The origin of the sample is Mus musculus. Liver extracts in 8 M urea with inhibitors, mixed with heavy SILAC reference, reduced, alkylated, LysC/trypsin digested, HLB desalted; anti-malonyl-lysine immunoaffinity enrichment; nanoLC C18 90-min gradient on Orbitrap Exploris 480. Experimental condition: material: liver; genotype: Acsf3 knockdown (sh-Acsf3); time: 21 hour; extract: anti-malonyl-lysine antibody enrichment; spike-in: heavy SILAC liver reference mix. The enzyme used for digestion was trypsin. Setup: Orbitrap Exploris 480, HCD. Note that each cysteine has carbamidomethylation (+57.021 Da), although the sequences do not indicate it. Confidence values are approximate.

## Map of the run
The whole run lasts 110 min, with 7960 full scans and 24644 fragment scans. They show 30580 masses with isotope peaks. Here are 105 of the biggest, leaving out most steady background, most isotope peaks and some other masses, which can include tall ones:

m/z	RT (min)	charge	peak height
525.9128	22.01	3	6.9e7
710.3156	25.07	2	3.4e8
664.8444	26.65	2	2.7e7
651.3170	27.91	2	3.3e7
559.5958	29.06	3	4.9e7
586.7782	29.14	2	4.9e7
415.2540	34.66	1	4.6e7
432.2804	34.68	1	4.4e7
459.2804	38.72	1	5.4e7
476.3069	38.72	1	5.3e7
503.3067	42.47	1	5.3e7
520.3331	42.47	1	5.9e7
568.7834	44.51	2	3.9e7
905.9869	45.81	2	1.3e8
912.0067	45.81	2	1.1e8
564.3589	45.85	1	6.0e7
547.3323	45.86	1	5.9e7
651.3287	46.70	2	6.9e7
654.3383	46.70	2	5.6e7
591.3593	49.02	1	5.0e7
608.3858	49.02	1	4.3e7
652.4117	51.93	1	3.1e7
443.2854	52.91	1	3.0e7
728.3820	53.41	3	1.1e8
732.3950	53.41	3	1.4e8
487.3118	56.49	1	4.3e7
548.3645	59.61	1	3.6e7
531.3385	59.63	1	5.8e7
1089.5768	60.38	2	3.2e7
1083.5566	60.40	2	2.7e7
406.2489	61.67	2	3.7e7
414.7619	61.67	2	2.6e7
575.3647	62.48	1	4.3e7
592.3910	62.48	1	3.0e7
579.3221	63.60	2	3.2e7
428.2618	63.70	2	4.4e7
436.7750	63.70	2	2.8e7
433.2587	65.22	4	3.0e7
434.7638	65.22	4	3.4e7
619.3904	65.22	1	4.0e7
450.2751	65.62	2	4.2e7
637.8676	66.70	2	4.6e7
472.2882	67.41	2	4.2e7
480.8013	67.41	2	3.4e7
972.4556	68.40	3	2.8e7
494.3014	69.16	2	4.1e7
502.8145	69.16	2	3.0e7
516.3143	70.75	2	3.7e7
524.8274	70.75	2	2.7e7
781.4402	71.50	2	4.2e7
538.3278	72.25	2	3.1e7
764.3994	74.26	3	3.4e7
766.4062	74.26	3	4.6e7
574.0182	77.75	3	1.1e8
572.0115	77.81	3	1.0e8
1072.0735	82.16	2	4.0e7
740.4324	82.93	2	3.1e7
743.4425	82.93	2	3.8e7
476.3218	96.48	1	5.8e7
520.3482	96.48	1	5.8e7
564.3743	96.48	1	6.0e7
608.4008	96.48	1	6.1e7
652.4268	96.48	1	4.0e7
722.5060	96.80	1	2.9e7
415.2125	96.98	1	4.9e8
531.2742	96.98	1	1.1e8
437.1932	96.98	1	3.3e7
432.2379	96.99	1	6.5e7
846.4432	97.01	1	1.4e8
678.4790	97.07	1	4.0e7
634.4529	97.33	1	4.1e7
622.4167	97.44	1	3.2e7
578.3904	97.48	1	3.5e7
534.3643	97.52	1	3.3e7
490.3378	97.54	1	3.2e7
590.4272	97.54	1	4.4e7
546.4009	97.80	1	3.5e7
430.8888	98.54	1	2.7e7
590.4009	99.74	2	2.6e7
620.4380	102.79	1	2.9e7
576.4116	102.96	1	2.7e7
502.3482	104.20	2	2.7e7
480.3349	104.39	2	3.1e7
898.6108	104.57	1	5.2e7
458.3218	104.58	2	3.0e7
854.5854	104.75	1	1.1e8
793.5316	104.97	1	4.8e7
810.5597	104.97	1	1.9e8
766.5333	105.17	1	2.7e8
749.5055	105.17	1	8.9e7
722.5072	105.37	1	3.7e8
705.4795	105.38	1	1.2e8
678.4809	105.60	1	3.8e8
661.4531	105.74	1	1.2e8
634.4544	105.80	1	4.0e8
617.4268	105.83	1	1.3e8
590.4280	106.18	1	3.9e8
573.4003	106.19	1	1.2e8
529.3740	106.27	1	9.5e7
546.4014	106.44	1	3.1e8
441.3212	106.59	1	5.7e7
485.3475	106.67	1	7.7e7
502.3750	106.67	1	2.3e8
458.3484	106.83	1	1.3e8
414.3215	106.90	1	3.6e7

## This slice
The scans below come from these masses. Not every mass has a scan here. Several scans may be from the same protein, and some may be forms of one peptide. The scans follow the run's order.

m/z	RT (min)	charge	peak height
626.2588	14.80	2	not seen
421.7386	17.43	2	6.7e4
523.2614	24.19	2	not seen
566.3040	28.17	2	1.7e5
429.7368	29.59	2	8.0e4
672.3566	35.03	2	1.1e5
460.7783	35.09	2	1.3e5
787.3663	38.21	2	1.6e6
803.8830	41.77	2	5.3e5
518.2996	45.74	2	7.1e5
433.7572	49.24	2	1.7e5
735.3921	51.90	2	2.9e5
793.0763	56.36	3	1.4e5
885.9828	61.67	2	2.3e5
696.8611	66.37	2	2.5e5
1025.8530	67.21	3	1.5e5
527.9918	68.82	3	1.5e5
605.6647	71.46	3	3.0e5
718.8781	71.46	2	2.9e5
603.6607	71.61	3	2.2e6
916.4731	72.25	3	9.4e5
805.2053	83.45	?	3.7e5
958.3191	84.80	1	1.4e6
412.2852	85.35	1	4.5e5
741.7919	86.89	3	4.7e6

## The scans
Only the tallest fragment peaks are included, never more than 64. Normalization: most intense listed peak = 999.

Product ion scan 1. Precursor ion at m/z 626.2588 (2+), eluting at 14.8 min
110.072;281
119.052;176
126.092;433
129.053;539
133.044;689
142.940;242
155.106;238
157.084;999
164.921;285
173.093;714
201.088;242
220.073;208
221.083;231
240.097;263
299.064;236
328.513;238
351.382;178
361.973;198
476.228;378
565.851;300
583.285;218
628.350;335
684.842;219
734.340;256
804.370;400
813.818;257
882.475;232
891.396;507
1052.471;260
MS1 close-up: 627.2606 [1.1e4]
Proposed sequence: AECSAEQCYK(+6.02)
Confidence in the match: 0.75
Peak assignments: 133.044 imm C(cam), 173.093 a2, 201.088 b2, 476.228 y3, 804.370 y6, 891.396 y7

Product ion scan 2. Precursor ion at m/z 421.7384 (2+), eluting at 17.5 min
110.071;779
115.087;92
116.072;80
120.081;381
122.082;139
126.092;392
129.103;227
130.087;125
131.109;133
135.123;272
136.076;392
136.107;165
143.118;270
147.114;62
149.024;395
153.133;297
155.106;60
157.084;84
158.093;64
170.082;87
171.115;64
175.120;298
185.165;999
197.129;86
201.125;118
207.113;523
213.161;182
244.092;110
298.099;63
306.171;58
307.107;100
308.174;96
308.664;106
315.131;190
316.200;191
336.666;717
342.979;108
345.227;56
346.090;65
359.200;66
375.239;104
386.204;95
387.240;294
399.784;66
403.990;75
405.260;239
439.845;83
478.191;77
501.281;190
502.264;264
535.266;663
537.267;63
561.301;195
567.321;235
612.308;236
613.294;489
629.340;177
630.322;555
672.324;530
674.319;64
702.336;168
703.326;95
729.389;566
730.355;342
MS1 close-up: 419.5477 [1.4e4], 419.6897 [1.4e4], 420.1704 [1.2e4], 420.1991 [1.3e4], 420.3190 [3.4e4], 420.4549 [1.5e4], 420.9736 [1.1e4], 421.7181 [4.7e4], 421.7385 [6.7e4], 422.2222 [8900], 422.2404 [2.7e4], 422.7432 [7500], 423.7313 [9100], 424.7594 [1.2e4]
Proposed sequence: IVQDAYK(+6.02)
Confidence in the match: 0.99
Peak assignments: 135.123 y1-H2O, 136.076 imm Y, 136.107 y1-NH3, 153.133 y1, 185.165 a2, 213.161 b2, 315.131 QDA internal, 316.200 y2, 387.240 y3, 502.264 y4, 612.308 y5-H2O, 613.294 y5-NH3, 630.322 y5, 729.389 y6

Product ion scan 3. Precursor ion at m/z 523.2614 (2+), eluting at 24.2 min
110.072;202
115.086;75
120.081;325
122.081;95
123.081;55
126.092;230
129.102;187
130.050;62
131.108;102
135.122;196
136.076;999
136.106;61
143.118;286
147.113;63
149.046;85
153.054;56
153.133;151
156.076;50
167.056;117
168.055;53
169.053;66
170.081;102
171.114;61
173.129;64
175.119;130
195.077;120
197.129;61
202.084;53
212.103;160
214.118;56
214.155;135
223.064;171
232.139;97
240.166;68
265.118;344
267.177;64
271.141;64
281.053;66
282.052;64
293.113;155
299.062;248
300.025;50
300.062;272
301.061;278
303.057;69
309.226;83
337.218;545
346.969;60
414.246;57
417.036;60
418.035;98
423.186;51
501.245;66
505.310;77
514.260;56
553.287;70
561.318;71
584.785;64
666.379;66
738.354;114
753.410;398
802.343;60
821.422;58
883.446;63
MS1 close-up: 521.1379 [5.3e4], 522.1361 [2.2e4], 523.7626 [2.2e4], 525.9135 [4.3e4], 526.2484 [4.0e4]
Proposed sequence: YESLTDPSK(+6.02)
Confidence in the match: 0.99
Peak assignments: 135.122 y1-H2O, 136.076 imm Y, 136.106 y1-NH3, 153.133 y1, 240.166 y2, 265.118 a2, 293.113 b2, 337.218 y3, 514.260 precursor-H2O++, 553.287 y5, 666.379 y6, 753.410 y7

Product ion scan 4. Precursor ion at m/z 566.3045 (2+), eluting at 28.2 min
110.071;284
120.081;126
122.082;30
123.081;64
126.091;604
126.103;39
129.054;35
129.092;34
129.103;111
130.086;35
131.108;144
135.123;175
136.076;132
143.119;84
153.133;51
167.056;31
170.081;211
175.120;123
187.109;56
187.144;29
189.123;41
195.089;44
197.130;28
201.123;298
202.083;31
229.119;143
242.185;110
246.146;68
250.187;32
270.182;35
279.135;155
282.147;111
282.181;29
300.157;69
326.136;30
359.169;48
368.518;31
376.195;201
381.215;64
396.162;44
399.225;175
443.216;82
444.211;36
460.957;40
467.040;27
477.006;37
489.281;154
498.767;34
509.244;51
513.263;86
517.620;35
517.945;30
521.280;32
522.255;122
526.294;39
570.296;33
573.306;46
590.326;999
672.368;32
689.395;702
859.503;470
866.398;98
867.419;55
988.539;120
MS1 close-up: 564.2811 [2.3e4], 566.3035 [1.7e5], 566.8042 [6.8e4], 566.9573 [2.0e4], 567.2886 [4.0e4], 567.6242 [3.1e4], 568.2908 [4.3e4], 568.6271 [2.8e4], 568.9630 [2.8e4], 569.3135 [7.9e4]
Proposed sequence: VEK(+86.00)VTISNR
Confidence in the match: 0.99
Peak assignments: 175.120 y1, 201.123 a2, 229.119 b2, 359.169 y3-NH3, 376.195 y3, 443.216 b3, 489.281 y4, 573.306 y5-NH3, 590.326 y5, 672.368 y6-NH3, 689.395 y6

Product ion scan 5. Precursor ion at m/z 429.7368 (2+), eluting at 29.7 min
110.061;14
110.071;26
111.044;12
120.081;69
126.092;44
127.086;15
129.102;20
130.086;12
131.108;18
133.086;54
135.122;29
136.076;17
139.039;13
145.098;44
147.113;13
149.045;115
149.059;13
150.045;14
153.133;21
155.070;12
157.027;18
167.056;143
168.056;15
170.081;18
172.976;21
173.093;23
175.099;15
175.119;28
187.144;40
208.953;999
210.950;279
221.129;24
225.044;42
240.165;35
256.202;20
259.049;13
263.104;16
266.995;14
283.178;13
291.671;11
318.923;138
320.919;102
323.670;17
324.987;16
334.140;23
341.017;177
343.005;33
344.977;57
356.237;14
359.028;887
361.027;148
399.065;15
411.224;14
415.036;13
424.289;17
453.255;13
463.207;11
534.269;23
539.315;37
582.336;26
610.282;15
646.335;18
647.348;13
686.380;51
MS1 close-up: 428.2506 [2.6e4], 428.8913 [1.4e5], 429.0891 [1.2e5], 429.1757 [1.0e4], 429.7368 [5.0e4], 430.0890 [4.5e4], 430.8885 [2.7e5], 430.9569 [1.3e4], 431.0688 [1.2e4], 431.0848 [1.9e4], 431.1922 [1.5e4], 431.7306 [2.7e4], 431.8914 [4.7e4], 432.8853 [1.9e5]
Proposed sequence: ATFDAISK(+6.02)
Confidence in the match: 0.75
Peak assignments: 120.081 imm F, 135.122 y1-H2O, 145.098 a2, 153.133 y1, 173.093 b2, 240.165 y2, 424.289 y4, 539.315 y5, 686.380 y6

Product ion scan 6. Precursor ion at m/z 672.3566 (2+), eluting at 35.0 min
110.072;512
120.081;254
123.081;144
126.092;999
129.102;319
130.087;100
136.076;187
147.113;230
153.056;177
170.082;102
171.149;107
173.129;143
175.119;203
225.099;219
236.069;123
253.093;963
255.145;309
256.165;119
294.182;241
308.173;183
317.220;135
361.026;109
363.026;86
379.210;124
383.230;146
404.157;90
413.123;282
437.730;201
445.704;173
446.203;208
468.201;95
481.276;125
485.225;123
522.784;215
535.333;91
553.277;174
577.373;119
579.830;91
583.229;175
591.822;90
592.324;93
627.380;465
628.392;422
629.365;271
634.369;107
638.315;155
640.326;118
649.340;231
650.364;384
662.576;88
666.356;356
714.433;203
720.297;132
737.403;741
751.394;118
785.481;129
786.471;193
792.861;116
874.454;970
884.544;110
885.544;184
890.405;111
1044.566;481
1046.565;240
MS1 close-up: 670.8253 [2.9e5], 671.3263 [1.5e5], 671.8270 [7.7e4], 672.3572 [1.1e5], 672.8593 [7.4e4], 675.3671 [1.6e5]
Proposed sequence: AAIK(+86.00)HALSAGYR
Confidence in the match: 0.99
Peak assignments: 110.072 imm H, 136.076 imm Y, 175.119 y1, 256.165 b3, 437.730 y8++, 553.277 y5, 592.324 y10-H2O++, 649.340 y6-NH3, 666.356 y6, 737.403 y7, 874.454 y8

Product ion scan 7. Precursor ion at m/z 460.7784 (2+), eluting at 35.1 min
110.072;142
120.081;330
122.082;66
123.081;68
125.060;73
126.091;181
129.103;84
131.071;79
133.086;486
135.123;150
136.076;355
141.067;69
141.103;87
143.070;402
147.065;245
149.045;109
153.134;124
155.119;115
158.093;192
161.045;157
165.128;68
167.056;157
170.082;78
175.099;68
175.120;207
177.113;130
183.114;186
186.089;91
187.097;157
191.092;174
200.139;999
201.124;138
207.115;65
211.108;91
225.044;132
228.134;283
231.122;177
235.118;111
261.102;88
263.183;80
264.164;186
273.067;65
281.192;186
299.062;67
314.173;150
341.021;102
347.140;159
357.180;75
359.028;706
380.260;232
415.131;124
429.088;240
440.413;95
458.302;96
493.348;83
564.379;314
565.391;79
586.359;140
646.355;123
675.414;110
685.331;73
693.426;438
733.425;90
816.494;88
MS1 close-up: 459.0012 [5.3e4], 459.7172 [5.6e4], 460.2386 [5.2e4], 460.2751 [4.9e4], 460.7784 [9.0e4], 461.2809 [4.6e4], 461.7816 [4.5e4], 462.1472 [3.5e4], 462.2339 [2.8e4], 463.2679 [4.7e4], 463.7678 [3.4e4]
Proposed sequence: NLEAIVQK(+6.02)
Confidence in the match: 0.99
Peak assignments: 135.123 y1-H2O, 153.134 y1, 200.139 a2, 211.108 b2-NH3, 228.134 b2, 263.183 y2-H2O, 264.164 y2-NH3, 281.192 y2, 314.173 LEA internal, 357.180 b3, 380.260 y3, 493.348 y4, 564.379 y5, 675.414 y6-H2O, 693.426 y6

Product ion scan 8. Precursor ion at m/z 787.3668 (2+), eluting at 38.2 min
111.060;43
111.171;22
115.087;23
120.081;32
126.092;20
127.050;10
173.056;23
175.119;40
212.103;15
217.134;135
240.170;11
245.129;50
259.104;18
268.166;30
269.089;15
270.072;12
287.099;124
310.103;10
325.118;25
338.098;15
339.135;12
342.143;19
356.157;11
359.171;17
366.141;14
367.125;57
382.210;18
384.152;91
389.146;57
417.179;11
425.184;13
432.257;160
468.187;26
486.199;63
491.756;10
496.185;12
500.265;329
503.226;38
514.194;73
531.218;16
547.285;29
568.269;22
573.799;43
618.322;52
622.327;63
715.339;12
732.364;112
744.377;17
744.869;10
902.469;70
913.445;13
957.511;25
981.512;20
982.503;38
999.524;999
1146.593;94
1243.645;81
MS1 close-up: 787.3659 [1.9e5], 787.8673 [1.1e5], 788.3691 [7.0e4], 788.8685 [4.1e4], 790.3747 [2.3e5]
Proposed sequence: GDNPFPK(+86.00)NADGTVR
Confidence in the match: 0.99
Peak assignments: 120.081 imm F, 173.056 b2, 175.119 y1, 259.104 a3, 269.089 b3-H2O, 270.072 b3-NH3, 287.099 b3, 356.157 a4, 359.171 NPF internal, 366.141 b4-H2O, 367.125 b4-NH3, 384.152 b4, 432.257 y4, 503.226 a5, 514.194 b5-NH3, 531.218 b5, 547.285 y5, 618.322 y6, 715.339 y7-NH3, 732.364 y7

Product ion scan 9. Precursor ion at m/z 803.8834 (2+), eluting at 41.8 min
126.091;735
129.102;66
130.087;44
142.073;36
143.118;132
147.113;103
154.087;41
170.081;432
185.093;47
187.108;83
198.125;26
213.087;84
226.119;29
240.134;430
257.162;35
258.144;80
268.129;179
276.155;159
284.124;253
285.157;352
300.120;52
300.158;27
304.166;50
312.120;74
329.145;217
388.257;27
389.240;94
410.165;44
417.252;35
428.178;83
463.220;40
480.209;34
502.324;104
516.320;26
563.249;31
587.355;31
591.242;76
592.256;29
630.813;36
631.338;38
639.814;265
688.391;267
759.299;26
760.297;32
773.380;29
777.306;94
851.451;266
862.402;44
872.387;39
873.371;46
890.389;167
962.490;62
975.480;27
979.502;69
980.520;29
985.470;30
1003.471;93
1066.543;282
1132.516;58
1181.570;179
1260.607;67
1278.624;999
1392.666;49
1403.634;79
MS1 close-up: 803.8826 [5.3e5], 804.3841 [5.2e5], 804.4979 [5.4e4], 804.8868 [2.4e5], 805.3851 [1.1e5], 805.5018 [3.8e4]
Proposed sequence: K(+86.00)NPDSQYGELIEK
Confidence in the match: 0.99
Peak assignments: 129.102 y1-H2O, 130.087 y1-NH3, 147.113 y1, 185.093 PD-CO internal, 187.108 a1, 213.087 PD internal, 258.144 y2-H2O, 276.155 y2, 300.120 PDS internal, 300.158 GEL internal, 312.120 b2-NH3, 329.145 b2, 389.240 y3, 428.178 PDSQ internal, 463.220 YGEL internal, 502.324 y4, 591.242 PDSQY internal, 630.813 y11-H2O++, 639.814 y11++, 688.391 y6, 851.451 y7, 962.490 y8-NH3, 979.502 y8, 1066.543 y9, 1181.570 y10, 1260.607 y11-H2O, 1278.624 y11, 1392.666 y12

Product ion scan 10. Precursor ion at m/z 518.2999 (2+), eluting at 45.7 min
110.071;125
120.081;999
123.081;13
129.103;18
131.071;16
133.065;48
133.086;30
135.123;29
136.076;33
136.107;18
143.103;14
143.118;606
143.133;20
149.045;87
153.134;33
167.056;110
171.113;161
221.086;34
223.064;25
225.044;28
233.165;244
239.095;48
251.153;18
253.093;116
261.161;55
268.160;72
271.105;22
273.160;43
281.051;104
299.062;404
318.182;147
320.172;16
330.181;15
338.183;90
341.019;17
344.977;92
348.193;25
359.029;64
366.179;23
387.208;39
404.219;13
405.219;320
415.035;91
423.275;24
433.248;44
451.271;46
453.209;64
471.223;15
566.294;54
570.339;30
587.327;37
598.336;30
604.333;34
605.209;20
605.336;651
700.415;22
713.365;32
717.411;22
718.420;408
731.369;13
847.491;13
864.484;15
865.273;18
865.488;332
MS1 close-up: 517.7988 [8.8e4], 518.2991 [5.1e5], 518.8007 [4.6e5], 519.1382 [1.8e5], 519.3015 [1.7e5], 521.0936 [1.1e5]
Proposed sequence: GLFISIHDK(+6.02)
Confidence in the match: 0.99
Peak assignments: 110.071 imm H, 120.081 imm F, 135.123 y1-H2O, 136.107 y1-NH3, 143.118 a2, 153.134 y1, 171.113 b2, 233.165 LF-CO internal, 251.153 IH internal, 253.093 HD internal, 261.161 LF internal, 268.160 y2, 318.182 b3, 320.172 SIH-H2O internal, 330.181 FIS-H2O internal, 338.183 SIH internal, 348.193 FIS internal, 366.179 IHD internal, 387.208 y3-H2O, 405.219 y3, 433.248 y7++, 453.209 SIHD internal, 587.327 y5-H2O, 605.336 y5, 700.415 y6-H2O, 718.420 y6, 865.488 y7

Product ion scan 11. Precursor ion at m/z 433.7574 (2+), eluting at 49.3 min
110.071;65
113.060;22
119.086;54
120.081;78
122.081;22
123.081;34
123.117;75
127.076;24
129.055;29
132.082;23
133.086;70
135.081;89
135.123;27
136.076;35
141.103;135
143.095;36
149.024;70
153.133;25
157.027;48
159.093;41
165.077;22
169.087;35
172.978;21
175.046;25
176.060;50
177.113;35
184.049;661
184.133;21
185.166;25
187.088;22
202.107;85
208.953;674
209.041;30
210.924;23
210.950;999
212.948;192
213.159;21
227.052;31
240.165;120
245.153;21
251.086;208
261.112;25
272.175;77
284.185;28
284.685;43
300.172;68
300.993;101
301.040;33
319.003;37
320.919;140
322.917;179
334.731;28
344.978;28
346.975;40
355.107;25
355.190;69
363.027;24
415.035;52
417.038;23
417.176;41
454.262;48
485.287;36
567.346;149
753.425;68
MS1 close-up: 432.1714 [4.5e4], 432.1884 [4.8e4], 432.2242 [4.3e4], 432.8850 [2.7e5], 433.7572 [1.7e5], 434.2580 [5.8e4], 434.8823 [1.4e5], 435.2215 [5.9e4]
Proposed sequence: IWLVDSK(+6.02)
Confidence in the match: 0.90
Peak assignments: 135.123 y1-H2O, 153.133 y1, 159.093 imm W, 240.165 y2, 272.175 a2, 300.172 b2, 355.190 y3, 454.262 y4, 567.346 y5, 753.425 y6

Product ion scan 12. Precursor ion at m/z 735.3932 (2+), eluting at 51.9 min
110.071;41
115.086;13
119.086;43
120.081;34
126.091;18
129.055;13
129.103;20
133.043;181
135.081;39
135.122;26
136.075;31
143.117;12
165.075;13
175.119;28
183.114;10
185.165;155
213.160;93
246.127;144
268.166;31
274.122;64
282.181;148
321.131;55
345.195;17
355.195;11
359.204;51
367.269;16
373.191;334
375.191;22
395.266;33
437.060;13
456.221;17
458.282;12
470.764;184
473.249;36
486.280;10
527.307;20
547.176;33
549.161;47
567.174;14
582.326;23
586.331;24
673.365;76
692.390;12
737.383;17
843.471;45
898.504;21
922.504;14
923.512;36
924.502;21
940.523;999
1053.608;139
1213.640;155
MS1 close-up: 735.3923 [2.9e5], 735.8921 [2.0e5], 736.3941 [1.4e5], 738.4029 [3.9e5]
Proposed sequence: VICIPK(+86.00)SINPSR
Confidence in the match: 0.99
Peak assignments: 133.043 imm C(cam), 175.119 y1, 185.165 a2, 213.160 b2, 345.195 a3, 359.204 y3, 373.191 b3, 456.221 y4-NH3, 458.282 a4, 473.249 y4, 486.280 b4, 586.331 y5, 673.365 y6

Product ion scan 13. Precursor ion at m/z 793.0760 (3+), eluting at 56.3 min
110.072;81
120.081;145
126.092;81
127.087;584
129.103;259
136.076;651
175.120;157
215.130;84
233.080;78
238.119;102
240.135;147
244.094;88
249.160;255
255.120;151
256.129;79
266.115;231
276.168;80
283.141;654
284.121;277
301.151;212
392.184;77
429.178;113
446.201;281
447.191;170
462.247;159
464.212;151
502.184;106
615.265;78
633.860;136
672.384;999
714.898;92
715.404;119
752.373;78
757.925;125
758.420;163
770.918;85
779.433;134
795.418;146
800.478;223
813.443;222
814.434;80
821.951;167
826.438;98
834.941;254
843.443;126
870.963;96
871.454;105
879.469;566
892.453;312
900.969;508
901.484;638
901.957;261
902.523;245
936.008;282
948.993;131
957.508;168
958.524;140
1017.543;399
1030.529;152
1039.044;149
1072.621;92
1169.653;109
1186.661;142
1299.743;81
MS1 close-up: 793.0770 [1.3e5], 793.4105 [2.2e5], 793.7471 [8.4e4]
Proposed sequence: EK(+86.00)YIDQEELNKTKPIWTR
Confidence in the match: 0.99
Peak assignments: 136.076 imm Y, 175.120 y1, 276.168 y2, 392.184 YID internal, 462.247 y3, 502.184 DQEE internal, 672.384 y5, 757.925 y12++, 758.420 y12++ isotope, 800.478 y6, 813.443 y13-NH3++, 821.951 y13++, 870.963 y14-NH3++, 879.469 y14++, 901.957 b14++, 936.008 y15++, 1017.543 y16++

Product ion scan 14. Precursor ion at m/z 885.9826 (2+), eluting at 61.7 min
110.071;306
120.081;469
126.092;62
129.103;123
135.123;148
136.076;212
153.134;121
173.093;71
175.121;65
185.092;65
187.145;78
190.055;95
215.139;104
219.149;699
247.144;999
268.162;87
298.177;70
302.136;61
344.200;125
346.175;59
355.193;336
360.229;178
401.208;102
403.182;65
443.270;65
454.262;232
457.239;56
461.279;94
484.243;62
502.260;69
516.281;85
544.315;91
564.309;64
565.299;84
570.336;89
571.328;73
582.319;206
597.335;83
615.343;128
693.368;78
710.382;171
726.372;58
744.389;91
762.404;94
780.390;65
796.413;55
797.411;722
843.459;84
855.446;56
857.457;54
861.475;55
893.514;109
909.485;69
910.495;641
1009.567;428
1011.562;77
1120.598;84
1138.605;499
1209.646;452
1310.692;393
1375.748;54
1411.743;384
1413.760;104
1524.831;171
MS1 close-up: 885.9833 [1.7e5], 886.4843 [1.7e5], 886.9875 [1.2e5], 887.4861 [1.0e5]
Proposed sequence: VFLTTAEVISQQVSDK(+6.02)
Confidence in the match: 0.99
Peak assignments: 120.081 imm F, 135.123 y1-H2O, 153.134 y1, 173.093 TA internal, 187.145 LT-CO internal, 215.139 LT internal, 219.149 a2, 247.144 b2, 268.162 y2, 302.136 TAE internal, 355.193 y3, 360.229 b3, 401.208 TAEV internal, 403.182 TTAE internal, 443.270 b4-H2O, 454.262 y4, 457.239 ISQQ internal, 461.279 b4, 544.315 b5-H2O, 564.309 y5-H2O, 565.299 y5-NH3, 582.319 y5, 710.382 y6, 744.389 b7-H2O, 762.404 b7, 780.390 y7-NH3, 797.411 y7, 843.459 b8-H2O, 861.475 b8, 910.495 y8, 1009.567 y9, 1120.598 y10-H2O, 1138.605 y10, 1209.646 y11, 1310.692 y12, 1411.743 y13, 1524.831 y14

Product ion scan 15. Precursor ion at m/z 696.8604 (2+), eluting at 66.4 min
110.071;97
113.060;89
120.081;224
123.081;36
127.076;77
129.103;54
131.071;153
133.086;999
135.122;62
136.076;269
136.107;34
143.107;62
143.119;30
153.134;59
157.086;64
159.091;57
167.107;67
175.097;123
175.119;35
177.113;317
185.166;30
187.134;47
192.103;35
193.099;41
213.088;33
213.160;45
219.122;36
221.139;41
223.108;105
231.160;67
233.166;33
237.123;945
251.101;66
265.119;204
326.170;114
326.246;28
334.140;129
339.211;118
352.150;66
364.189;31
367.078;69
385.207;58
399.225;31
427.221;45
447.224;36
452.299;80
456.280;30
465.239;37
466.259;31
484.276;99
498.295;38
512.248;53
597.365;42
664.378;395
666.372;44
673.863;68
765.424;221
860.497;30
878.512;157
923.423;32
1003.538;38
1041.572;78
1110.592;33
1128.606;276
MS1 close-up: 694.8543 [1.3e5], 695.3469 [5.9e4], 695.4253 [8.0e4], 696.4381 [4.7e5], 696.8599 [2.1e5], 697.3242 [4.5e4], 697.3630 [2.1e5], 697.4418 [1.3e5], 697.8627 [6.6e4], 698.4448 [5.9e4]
Proposed sequence: TYSYLTPDLWK(+6.02)
Confidence in the match: 0.99
Peak assignments: 135.122 y1-H2O, 136.076 imm Y, 136.107 y1-NH3, 153.134 y1, 159.091 imm W, 213.088 PD internal, 223.108 YS-CO internal, 237.123 a2, 251.101 YS internal, 265.119 b2, 326.170 PDL internal, 334.140 b3-H2O, 339.211 y2, 352.150 b3, 364.189 SYL internal, 427.221 LTPD internal, 452.299 y3, 465.239 SYLT internal, 512.248 PDLW internal, 664.378 y5, 765.424 y6, 860.497 y7-H2O, 878.512 y7, 923.423 b8-H2O, 1041.572 y8, 1110.592 y9-H2O, 1128.606 y9

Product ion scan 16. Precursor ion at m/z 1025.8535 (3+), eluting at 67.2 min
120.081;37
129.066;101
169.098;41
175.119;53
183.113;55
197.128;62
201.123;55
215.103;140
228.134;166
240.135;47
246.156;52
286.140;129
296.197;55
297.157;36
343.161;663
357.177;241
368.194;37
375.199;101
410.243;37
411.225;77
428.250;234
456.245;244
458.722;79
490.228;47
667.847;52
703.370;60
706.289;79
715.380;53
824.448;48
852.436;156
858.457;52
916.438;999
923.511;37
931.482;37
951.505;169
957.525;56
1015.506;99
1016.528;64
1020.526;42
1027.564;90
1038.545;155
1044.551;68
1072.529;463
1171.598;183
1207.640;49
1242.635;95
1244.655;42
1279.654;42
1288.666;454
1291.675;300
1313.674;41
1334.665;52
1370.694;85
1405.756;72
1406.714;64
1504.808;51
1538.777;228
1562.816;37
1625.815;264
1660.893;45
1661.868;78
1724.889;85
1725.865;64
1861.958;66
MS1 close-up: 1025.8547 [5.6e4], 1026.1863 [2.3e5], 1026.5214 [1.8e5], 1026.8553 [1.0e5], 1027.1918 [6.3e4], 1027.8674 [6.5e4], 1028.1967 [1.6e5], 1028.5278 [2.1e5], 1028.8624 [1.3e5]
Proposed sequence: GAVDIPAAASFK(+86.00)HVSPAGAAVGVPLSEDEAR
Confidence in the match: 0.99
Peak assignments: 120.081 imm F, 129.066 b2, 169.098 PA internal, 175.119 y1, 183.113 LS-H2O internal, 197.128 VP internal, 201.123 LS internal, 215.103 VD internal, 228.134 b3, 240.135 PAA internal, 246.156 y2, 286.140 AVD internal, 297.157 PAGA internal, 343.161 b4, 368.194 PAGAA internal, 375.199 y3, 428.250 a5, 456.245 b5, 458.722 y8++, 490.228 y4, 916.438 y8, 931.482 y19++, 1015.506 y9, 1072.529 y10, 1171.598 y11, 1242.635 y12, 1313.674 y13, 1370.694 y14, 1538.777 y16, 1625.815 y17, 1724.889 y18, 1861.958 y19

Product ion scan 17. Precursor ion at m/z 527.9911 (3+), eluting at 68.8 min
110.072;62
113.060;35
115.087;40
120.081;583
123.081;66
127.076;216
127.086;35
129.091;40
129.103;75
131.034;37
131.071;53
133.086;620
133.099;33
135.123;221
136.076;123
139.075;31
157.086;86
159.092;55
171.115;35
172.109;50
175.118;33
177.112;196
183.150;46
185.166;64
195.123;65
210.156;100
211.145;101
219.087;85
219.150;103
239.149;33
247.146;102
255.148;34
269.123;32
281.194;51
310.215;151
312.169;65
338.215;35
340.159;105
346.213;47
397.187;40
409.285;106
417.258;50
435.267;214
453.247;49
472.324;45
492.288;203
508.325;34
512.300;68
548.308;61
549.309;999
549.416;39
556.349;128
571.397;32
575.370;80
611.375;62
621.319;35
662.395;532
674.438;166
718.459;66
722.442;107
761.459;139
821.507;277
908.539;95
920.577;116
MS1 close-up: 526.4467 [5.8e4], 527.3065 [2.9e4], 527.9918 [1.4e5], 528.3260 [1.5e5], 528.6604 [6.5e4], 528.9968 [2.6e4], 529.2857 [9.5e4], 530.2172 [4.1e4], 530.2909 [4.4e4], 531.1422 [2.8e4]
Proposed sequence: MK(+6.02)PLVVFVLGGPGAGK(+6.02)
Confidence in the match: 0.99
Peak assignments: 120.081 imm F, 135.123 y1-H2O, 171.115 LG internal, 183.150 PL-CO internal, 210.156 y2, 211.145 PL internal, 219.150 VF-CO internal, 247.146 VF internal, 269.123 GGPG internal, 281.194 y3, 310.215 PLV internal, 338.215 y4, 346.213 VVF internal, 409.285 PLVV internal, 435.267 y5, 492.288 y6, 508.325 b9-H2O++, 549.309 y7, 556.349 PLVVF internal, 575.370 b5, 662.395 y8, 674.438 b6, 761.459 y9, 821.507 b7, 908.539 y10, 920.577 b8

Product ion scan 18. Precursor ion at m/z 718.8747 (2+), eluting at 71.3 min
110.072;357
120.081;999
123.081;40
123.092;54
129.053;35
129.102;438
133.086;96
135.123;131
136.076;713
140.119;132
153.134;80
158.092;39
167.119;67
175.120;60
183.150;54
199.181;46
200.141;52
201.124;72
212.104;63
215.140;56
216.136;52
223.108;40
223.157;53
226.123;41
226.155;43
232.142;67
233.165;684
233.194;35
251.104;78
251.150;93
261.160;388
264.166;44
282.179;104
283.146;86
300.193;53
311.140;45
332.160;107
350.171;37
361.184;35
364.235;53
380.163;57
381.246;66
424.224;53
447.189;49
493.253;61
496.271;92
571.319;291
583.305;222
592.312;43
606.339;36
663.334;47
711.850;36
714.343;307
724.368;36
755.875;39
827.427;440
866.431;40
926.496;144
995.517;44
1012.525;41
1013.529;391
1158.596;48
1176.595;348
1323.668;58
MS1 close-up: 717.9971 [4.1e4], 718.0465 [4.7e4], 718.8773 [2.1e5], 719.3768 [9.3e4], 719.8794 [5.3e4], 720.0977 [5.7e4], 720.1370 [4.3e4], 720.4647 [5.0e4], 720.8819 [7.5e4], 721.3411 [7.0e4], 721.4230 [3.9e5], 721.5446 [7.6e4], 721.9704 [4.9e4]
Proposed sequence: LFYSVLMSDVEK(+6.02)
Confidence in the match: 0.99
Peak assignments: 120.081 imm F, 135.123 y1-H2O, 136.076 imm Y, 153.134 y1, 223.108 YS-CO internal, 233.165 a2, 251.104 YS internal, 261.160 b2, 264.166 y2-H2O, 282.179 y2, 283.146 FY-CO internal, 300.193 SVL internal, 311.140 FY internal, 332.160 YSV-H2O internal, 350.171 YSV internal, 381.246 y3, 424.224 b3, 447.189 LMSD internal, 496.271 y4, 583.305 y5, 592.312 b5-H2O, 714.343 y6, 827.427 y7, 926.496 y8, 995.517 y9-H2O, 1013.529 y9, 1176.595 y10, 1323.668 y11

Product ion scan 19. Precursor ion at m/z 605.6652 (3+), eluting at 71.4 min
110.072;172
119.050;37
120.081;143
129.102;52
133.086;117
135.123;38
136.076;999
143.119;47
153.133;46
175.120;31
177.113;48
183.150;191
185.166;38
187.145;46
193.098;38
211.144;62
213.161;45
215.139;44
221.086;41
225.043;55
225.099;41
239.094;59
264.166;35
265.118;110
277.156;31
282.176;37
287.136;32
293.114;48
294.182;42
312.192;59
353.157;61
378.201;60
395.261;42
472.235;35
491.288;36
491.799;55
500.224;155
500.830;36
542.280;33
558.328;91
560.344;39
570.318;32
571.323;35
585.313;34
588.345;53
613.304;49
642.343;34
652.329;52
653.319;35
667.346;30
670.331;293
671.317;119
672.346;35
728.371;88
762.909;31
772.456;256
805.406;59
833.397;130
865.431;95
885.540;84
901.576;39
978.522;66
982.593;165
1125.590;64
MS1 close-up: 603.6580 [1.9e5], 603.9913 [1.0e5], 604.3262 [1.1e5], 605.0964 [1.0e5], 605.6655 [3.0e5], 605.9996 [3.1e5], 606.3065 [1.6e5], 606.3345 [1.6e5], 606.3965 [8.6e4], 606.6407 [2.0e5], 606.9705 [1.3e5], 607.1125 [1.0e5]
Proposed sequence: HSQFIGYPITLYLEK(+6.02)
Confidence in the match: 0.99
Peak assignments: 110.072 imm H, 120.081 imm F, 135.123 y1-H2O, 136.076 imm Y, 153.133 y1, 183.150 PI-CO internal, 187.145 IT-CO internal, 211.144 PI internal, 215.139 IT internal, 225.099 b2, 264.166 y2-H2O, 277.156 LY internal, 282.176 y2, 294.182 PIT-H2O internal, 312.192 PIT internal, 353.157 b3, 378.201 TLY internal, 395.261 y3, 491.288 ITLY internal, 491.799 y8++, 500.224 b4, 558.328 y4, 585.313 a5, 613.304 b5, 670.331 b6, 772.456 y6, 805.406 a7, 833.397 b7, 885.540 y7, 982.593 y8

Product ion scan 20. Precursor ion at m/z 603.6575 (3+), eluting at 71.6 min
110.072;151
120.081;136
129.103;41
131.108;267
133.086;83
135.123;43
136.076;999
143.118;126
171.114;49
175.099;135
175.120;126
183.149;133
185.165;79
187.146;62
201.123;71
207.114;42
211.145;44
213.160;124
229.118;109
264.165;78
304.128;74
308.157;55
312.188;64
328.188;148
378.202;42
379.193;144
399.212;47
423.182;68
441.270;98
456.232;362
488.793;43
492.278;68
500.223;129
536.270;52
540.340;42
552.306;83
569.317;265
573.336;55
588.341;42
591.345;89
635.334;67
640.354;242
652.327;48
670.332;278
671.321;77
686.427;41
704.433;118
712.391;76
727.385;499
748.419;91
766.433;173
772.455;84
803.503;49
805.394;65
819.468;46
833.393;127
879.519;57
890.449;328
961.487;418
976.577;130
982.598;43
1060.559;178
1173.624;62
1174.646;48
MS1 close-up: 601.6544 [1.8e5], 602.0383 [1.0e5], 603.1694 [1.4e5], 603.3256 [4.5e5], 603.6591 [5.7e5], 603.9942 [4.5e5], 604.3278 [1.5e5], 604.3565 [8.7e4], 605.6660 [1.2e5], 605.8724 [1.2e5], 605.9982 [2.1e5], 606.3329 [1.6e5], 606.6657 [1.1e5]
Compared with scan 19, the neutral mass is about 6.02 Da lighter. Recurring here: scan 19's b4, b6 and b7. Moved by the same mass, divided by the ion's charge: that scan's y4 to 552.306, y6 to 766.433, y7 to 879.519, y8 to 976.577, y8++ to 488.793.
Proposed sequence: HSQFIGYPITLYLEK
Confidence in the match: 0.90
Peak assignments: 110.072 imm H, 120.081 imm F, 129.103 y1-H2O, 136.076 imm Y, 378.202 TLY internal, 488.793 y8++, 500.223 b4, 552.306 y4, 588.341 PITLY internal, 652.327 b6-H2O, 670.332 b6, 748.419 y6-H2O, 766.433 y6, 805.394 a7, 833.393 b7, 879.519 y7, 976.577 y8

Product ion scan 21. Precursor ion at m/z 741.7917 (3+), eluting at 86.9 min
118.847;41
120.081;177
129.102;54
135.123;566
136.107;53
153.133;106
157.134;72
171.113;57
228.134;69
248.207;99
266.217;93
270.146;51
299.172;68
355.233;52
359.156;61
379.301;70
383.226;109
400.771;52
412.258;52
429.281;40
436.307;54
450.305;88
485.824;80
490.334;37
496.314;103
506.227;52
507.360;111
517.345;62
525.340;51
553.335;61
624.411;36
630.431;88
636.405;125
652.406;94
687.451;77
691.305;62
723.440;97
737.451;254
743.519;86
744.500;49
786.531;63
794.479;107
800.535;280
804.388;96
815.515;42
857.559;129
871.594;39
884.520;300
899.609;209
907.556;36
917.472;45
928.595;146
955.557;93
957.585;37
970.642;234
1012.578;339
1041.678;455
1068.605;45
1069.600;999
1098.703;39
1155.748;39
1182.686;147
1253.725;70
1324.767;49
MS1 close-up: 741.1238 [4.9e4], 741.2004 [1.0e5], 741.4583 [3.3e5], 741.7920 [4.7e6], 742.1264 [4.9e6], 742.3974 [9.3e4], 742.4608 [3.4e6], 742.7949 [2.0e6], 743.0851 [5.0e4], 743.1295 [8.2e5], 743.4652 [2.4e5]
Proposed sequence: IK(+6.02)PTALIGVAAIGGAFTEQILK(+6.02)
Confidence in the match: 0.99
Peak assignments: 120.081 imm F, 135.123 y1-H2O, 136.107 y1-NH3, 153.133 y1, 171.113 IG internal, 228.134 GVA internal, 248.207 b2, 266.217 y2, 270.146 PTA internal, 299.172 GVAA internal, 355.233 QIL internal, 359.156 TEQ internal, 379.301 y3, 383.226 PTAL internal, 400.771 b8++, 429.281 b4-NH3, 450.305 b9++, 485.824 b10++, 490.334 y4-NH3, 496.314 PTALI internal, 506.227 FTEQ internal, 507.360 y4, 517.345 b5, 553.335 PTALIG internal, 630.431 b6, 636.405 y5, 737.451 y6, 743.519 b7, 794.479 b17++, 800.535 b8, 884.520 y7, 899.609 b9, 955.557 y8, 970.642 b10, 1012.578 y9, 1041.678 b11, 1069.600 y10, 1182.686 y11, 1253.725 y12, 1324.767 y13

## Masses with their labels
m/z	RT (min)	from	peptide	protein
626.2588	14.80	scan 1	AECSAEQCYK(+6.02) (uncertain)	Me1, if the peptide is right
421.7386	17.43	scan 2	IVQDAYK(+6.02)	Me1
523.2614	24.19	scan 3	YESLTDPSK(+6.02)	Hsp90ab1 (or a close relative)
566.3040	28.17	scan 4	VEK(+86.00)VTISNR	Hsp90ab1
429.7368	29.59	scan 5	ATFDAISK(+6.02) (uncertain)	Rps2, if the peptide is right
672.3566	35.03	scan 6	AAIK(+86.00)HALSAGYR	Akr1a1
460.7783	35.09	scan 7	NLEAIVQK(+6.02)	Me1
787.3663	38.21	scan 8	GDNPFPK(+86.00)NADGTVR	Akr1a1
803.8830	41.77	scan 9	K(+86.00)NPDSQYGELIEK	Cmpk1
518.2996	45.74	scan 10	GLFISIHDK(+6.02)	Me1
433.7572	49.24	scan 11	IWLVDSK(+6.02)	Me1
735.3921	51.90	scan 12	VICIPK(+86.00)SINPSR	Akr1a1
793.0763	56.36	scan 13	EK(+86.00)YIDQEELNKTKPIWTR	Hsp90ab1 (or a close relative)
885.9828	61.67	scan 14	VFLTTAEVISQQVSDK(+6.02)	Me1
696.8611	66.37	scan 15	TYSYLTPDLWK(+6.02)	Rps2
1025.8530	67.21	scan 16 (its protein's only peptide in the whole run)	GAVDIPAAASFK(+86.00)HVSPAGAAVGVPLSEDEAR	Atic (rests on one peptide)
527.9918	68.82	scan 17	MK(+6.02)PLVVFVLGGPGAGK(+6.02)	Cmpk1
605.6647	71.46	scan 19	HSQFIGYPITLYLEK(+6.02)	Hsp90ab1
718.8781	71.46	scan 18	LFYSVLMSDVEK(+6.02)	Me1
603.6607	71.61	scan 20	HSQFIGYPITLYLEK	Hsp90ab1
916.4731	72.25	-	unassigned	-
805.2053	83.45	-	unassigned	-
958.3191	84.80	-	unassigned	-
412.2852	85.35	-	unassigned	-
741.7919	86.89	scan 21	IK(+6.02)PTALIGVAAIGGAFTEQILK(+6.02)	Me1

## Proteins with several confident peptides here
- Scans 2, 7, 10, 11, 14, 18 and 21: 7 peptides of NADP-dependent malic enzyme (Me1, P06801). These scans cover residues 85-96, 122-130, 331-337, 363-392, 477-492 and 517-523 of its 572 residues. Scan 1 may belong here too.
- Scans 3, 4, 13, 19 and 20: 4 peptides of Heat shock protein HSP 90-beta (Hsp90ab1, P11499). These scans cover residues 56-64, 205-219, 274-291 and 575-583 of its 724 residues. 2 of the peptides could also come from a close relative.
- Scans 6, 8 and 12: 3 peptides of Aldo-keto reductase family 1 member A1 (Akr1a1, Q9JII6). These scans cover residues 31-42, 121-134 and 258-269 of its 325 residues.
- Scans 9 and 17: 2 peptides of UMP-CMP kinase (Cmpk1, Q9DBP5). These scans cover residues 1-16 and 43-55 of its 196 residues.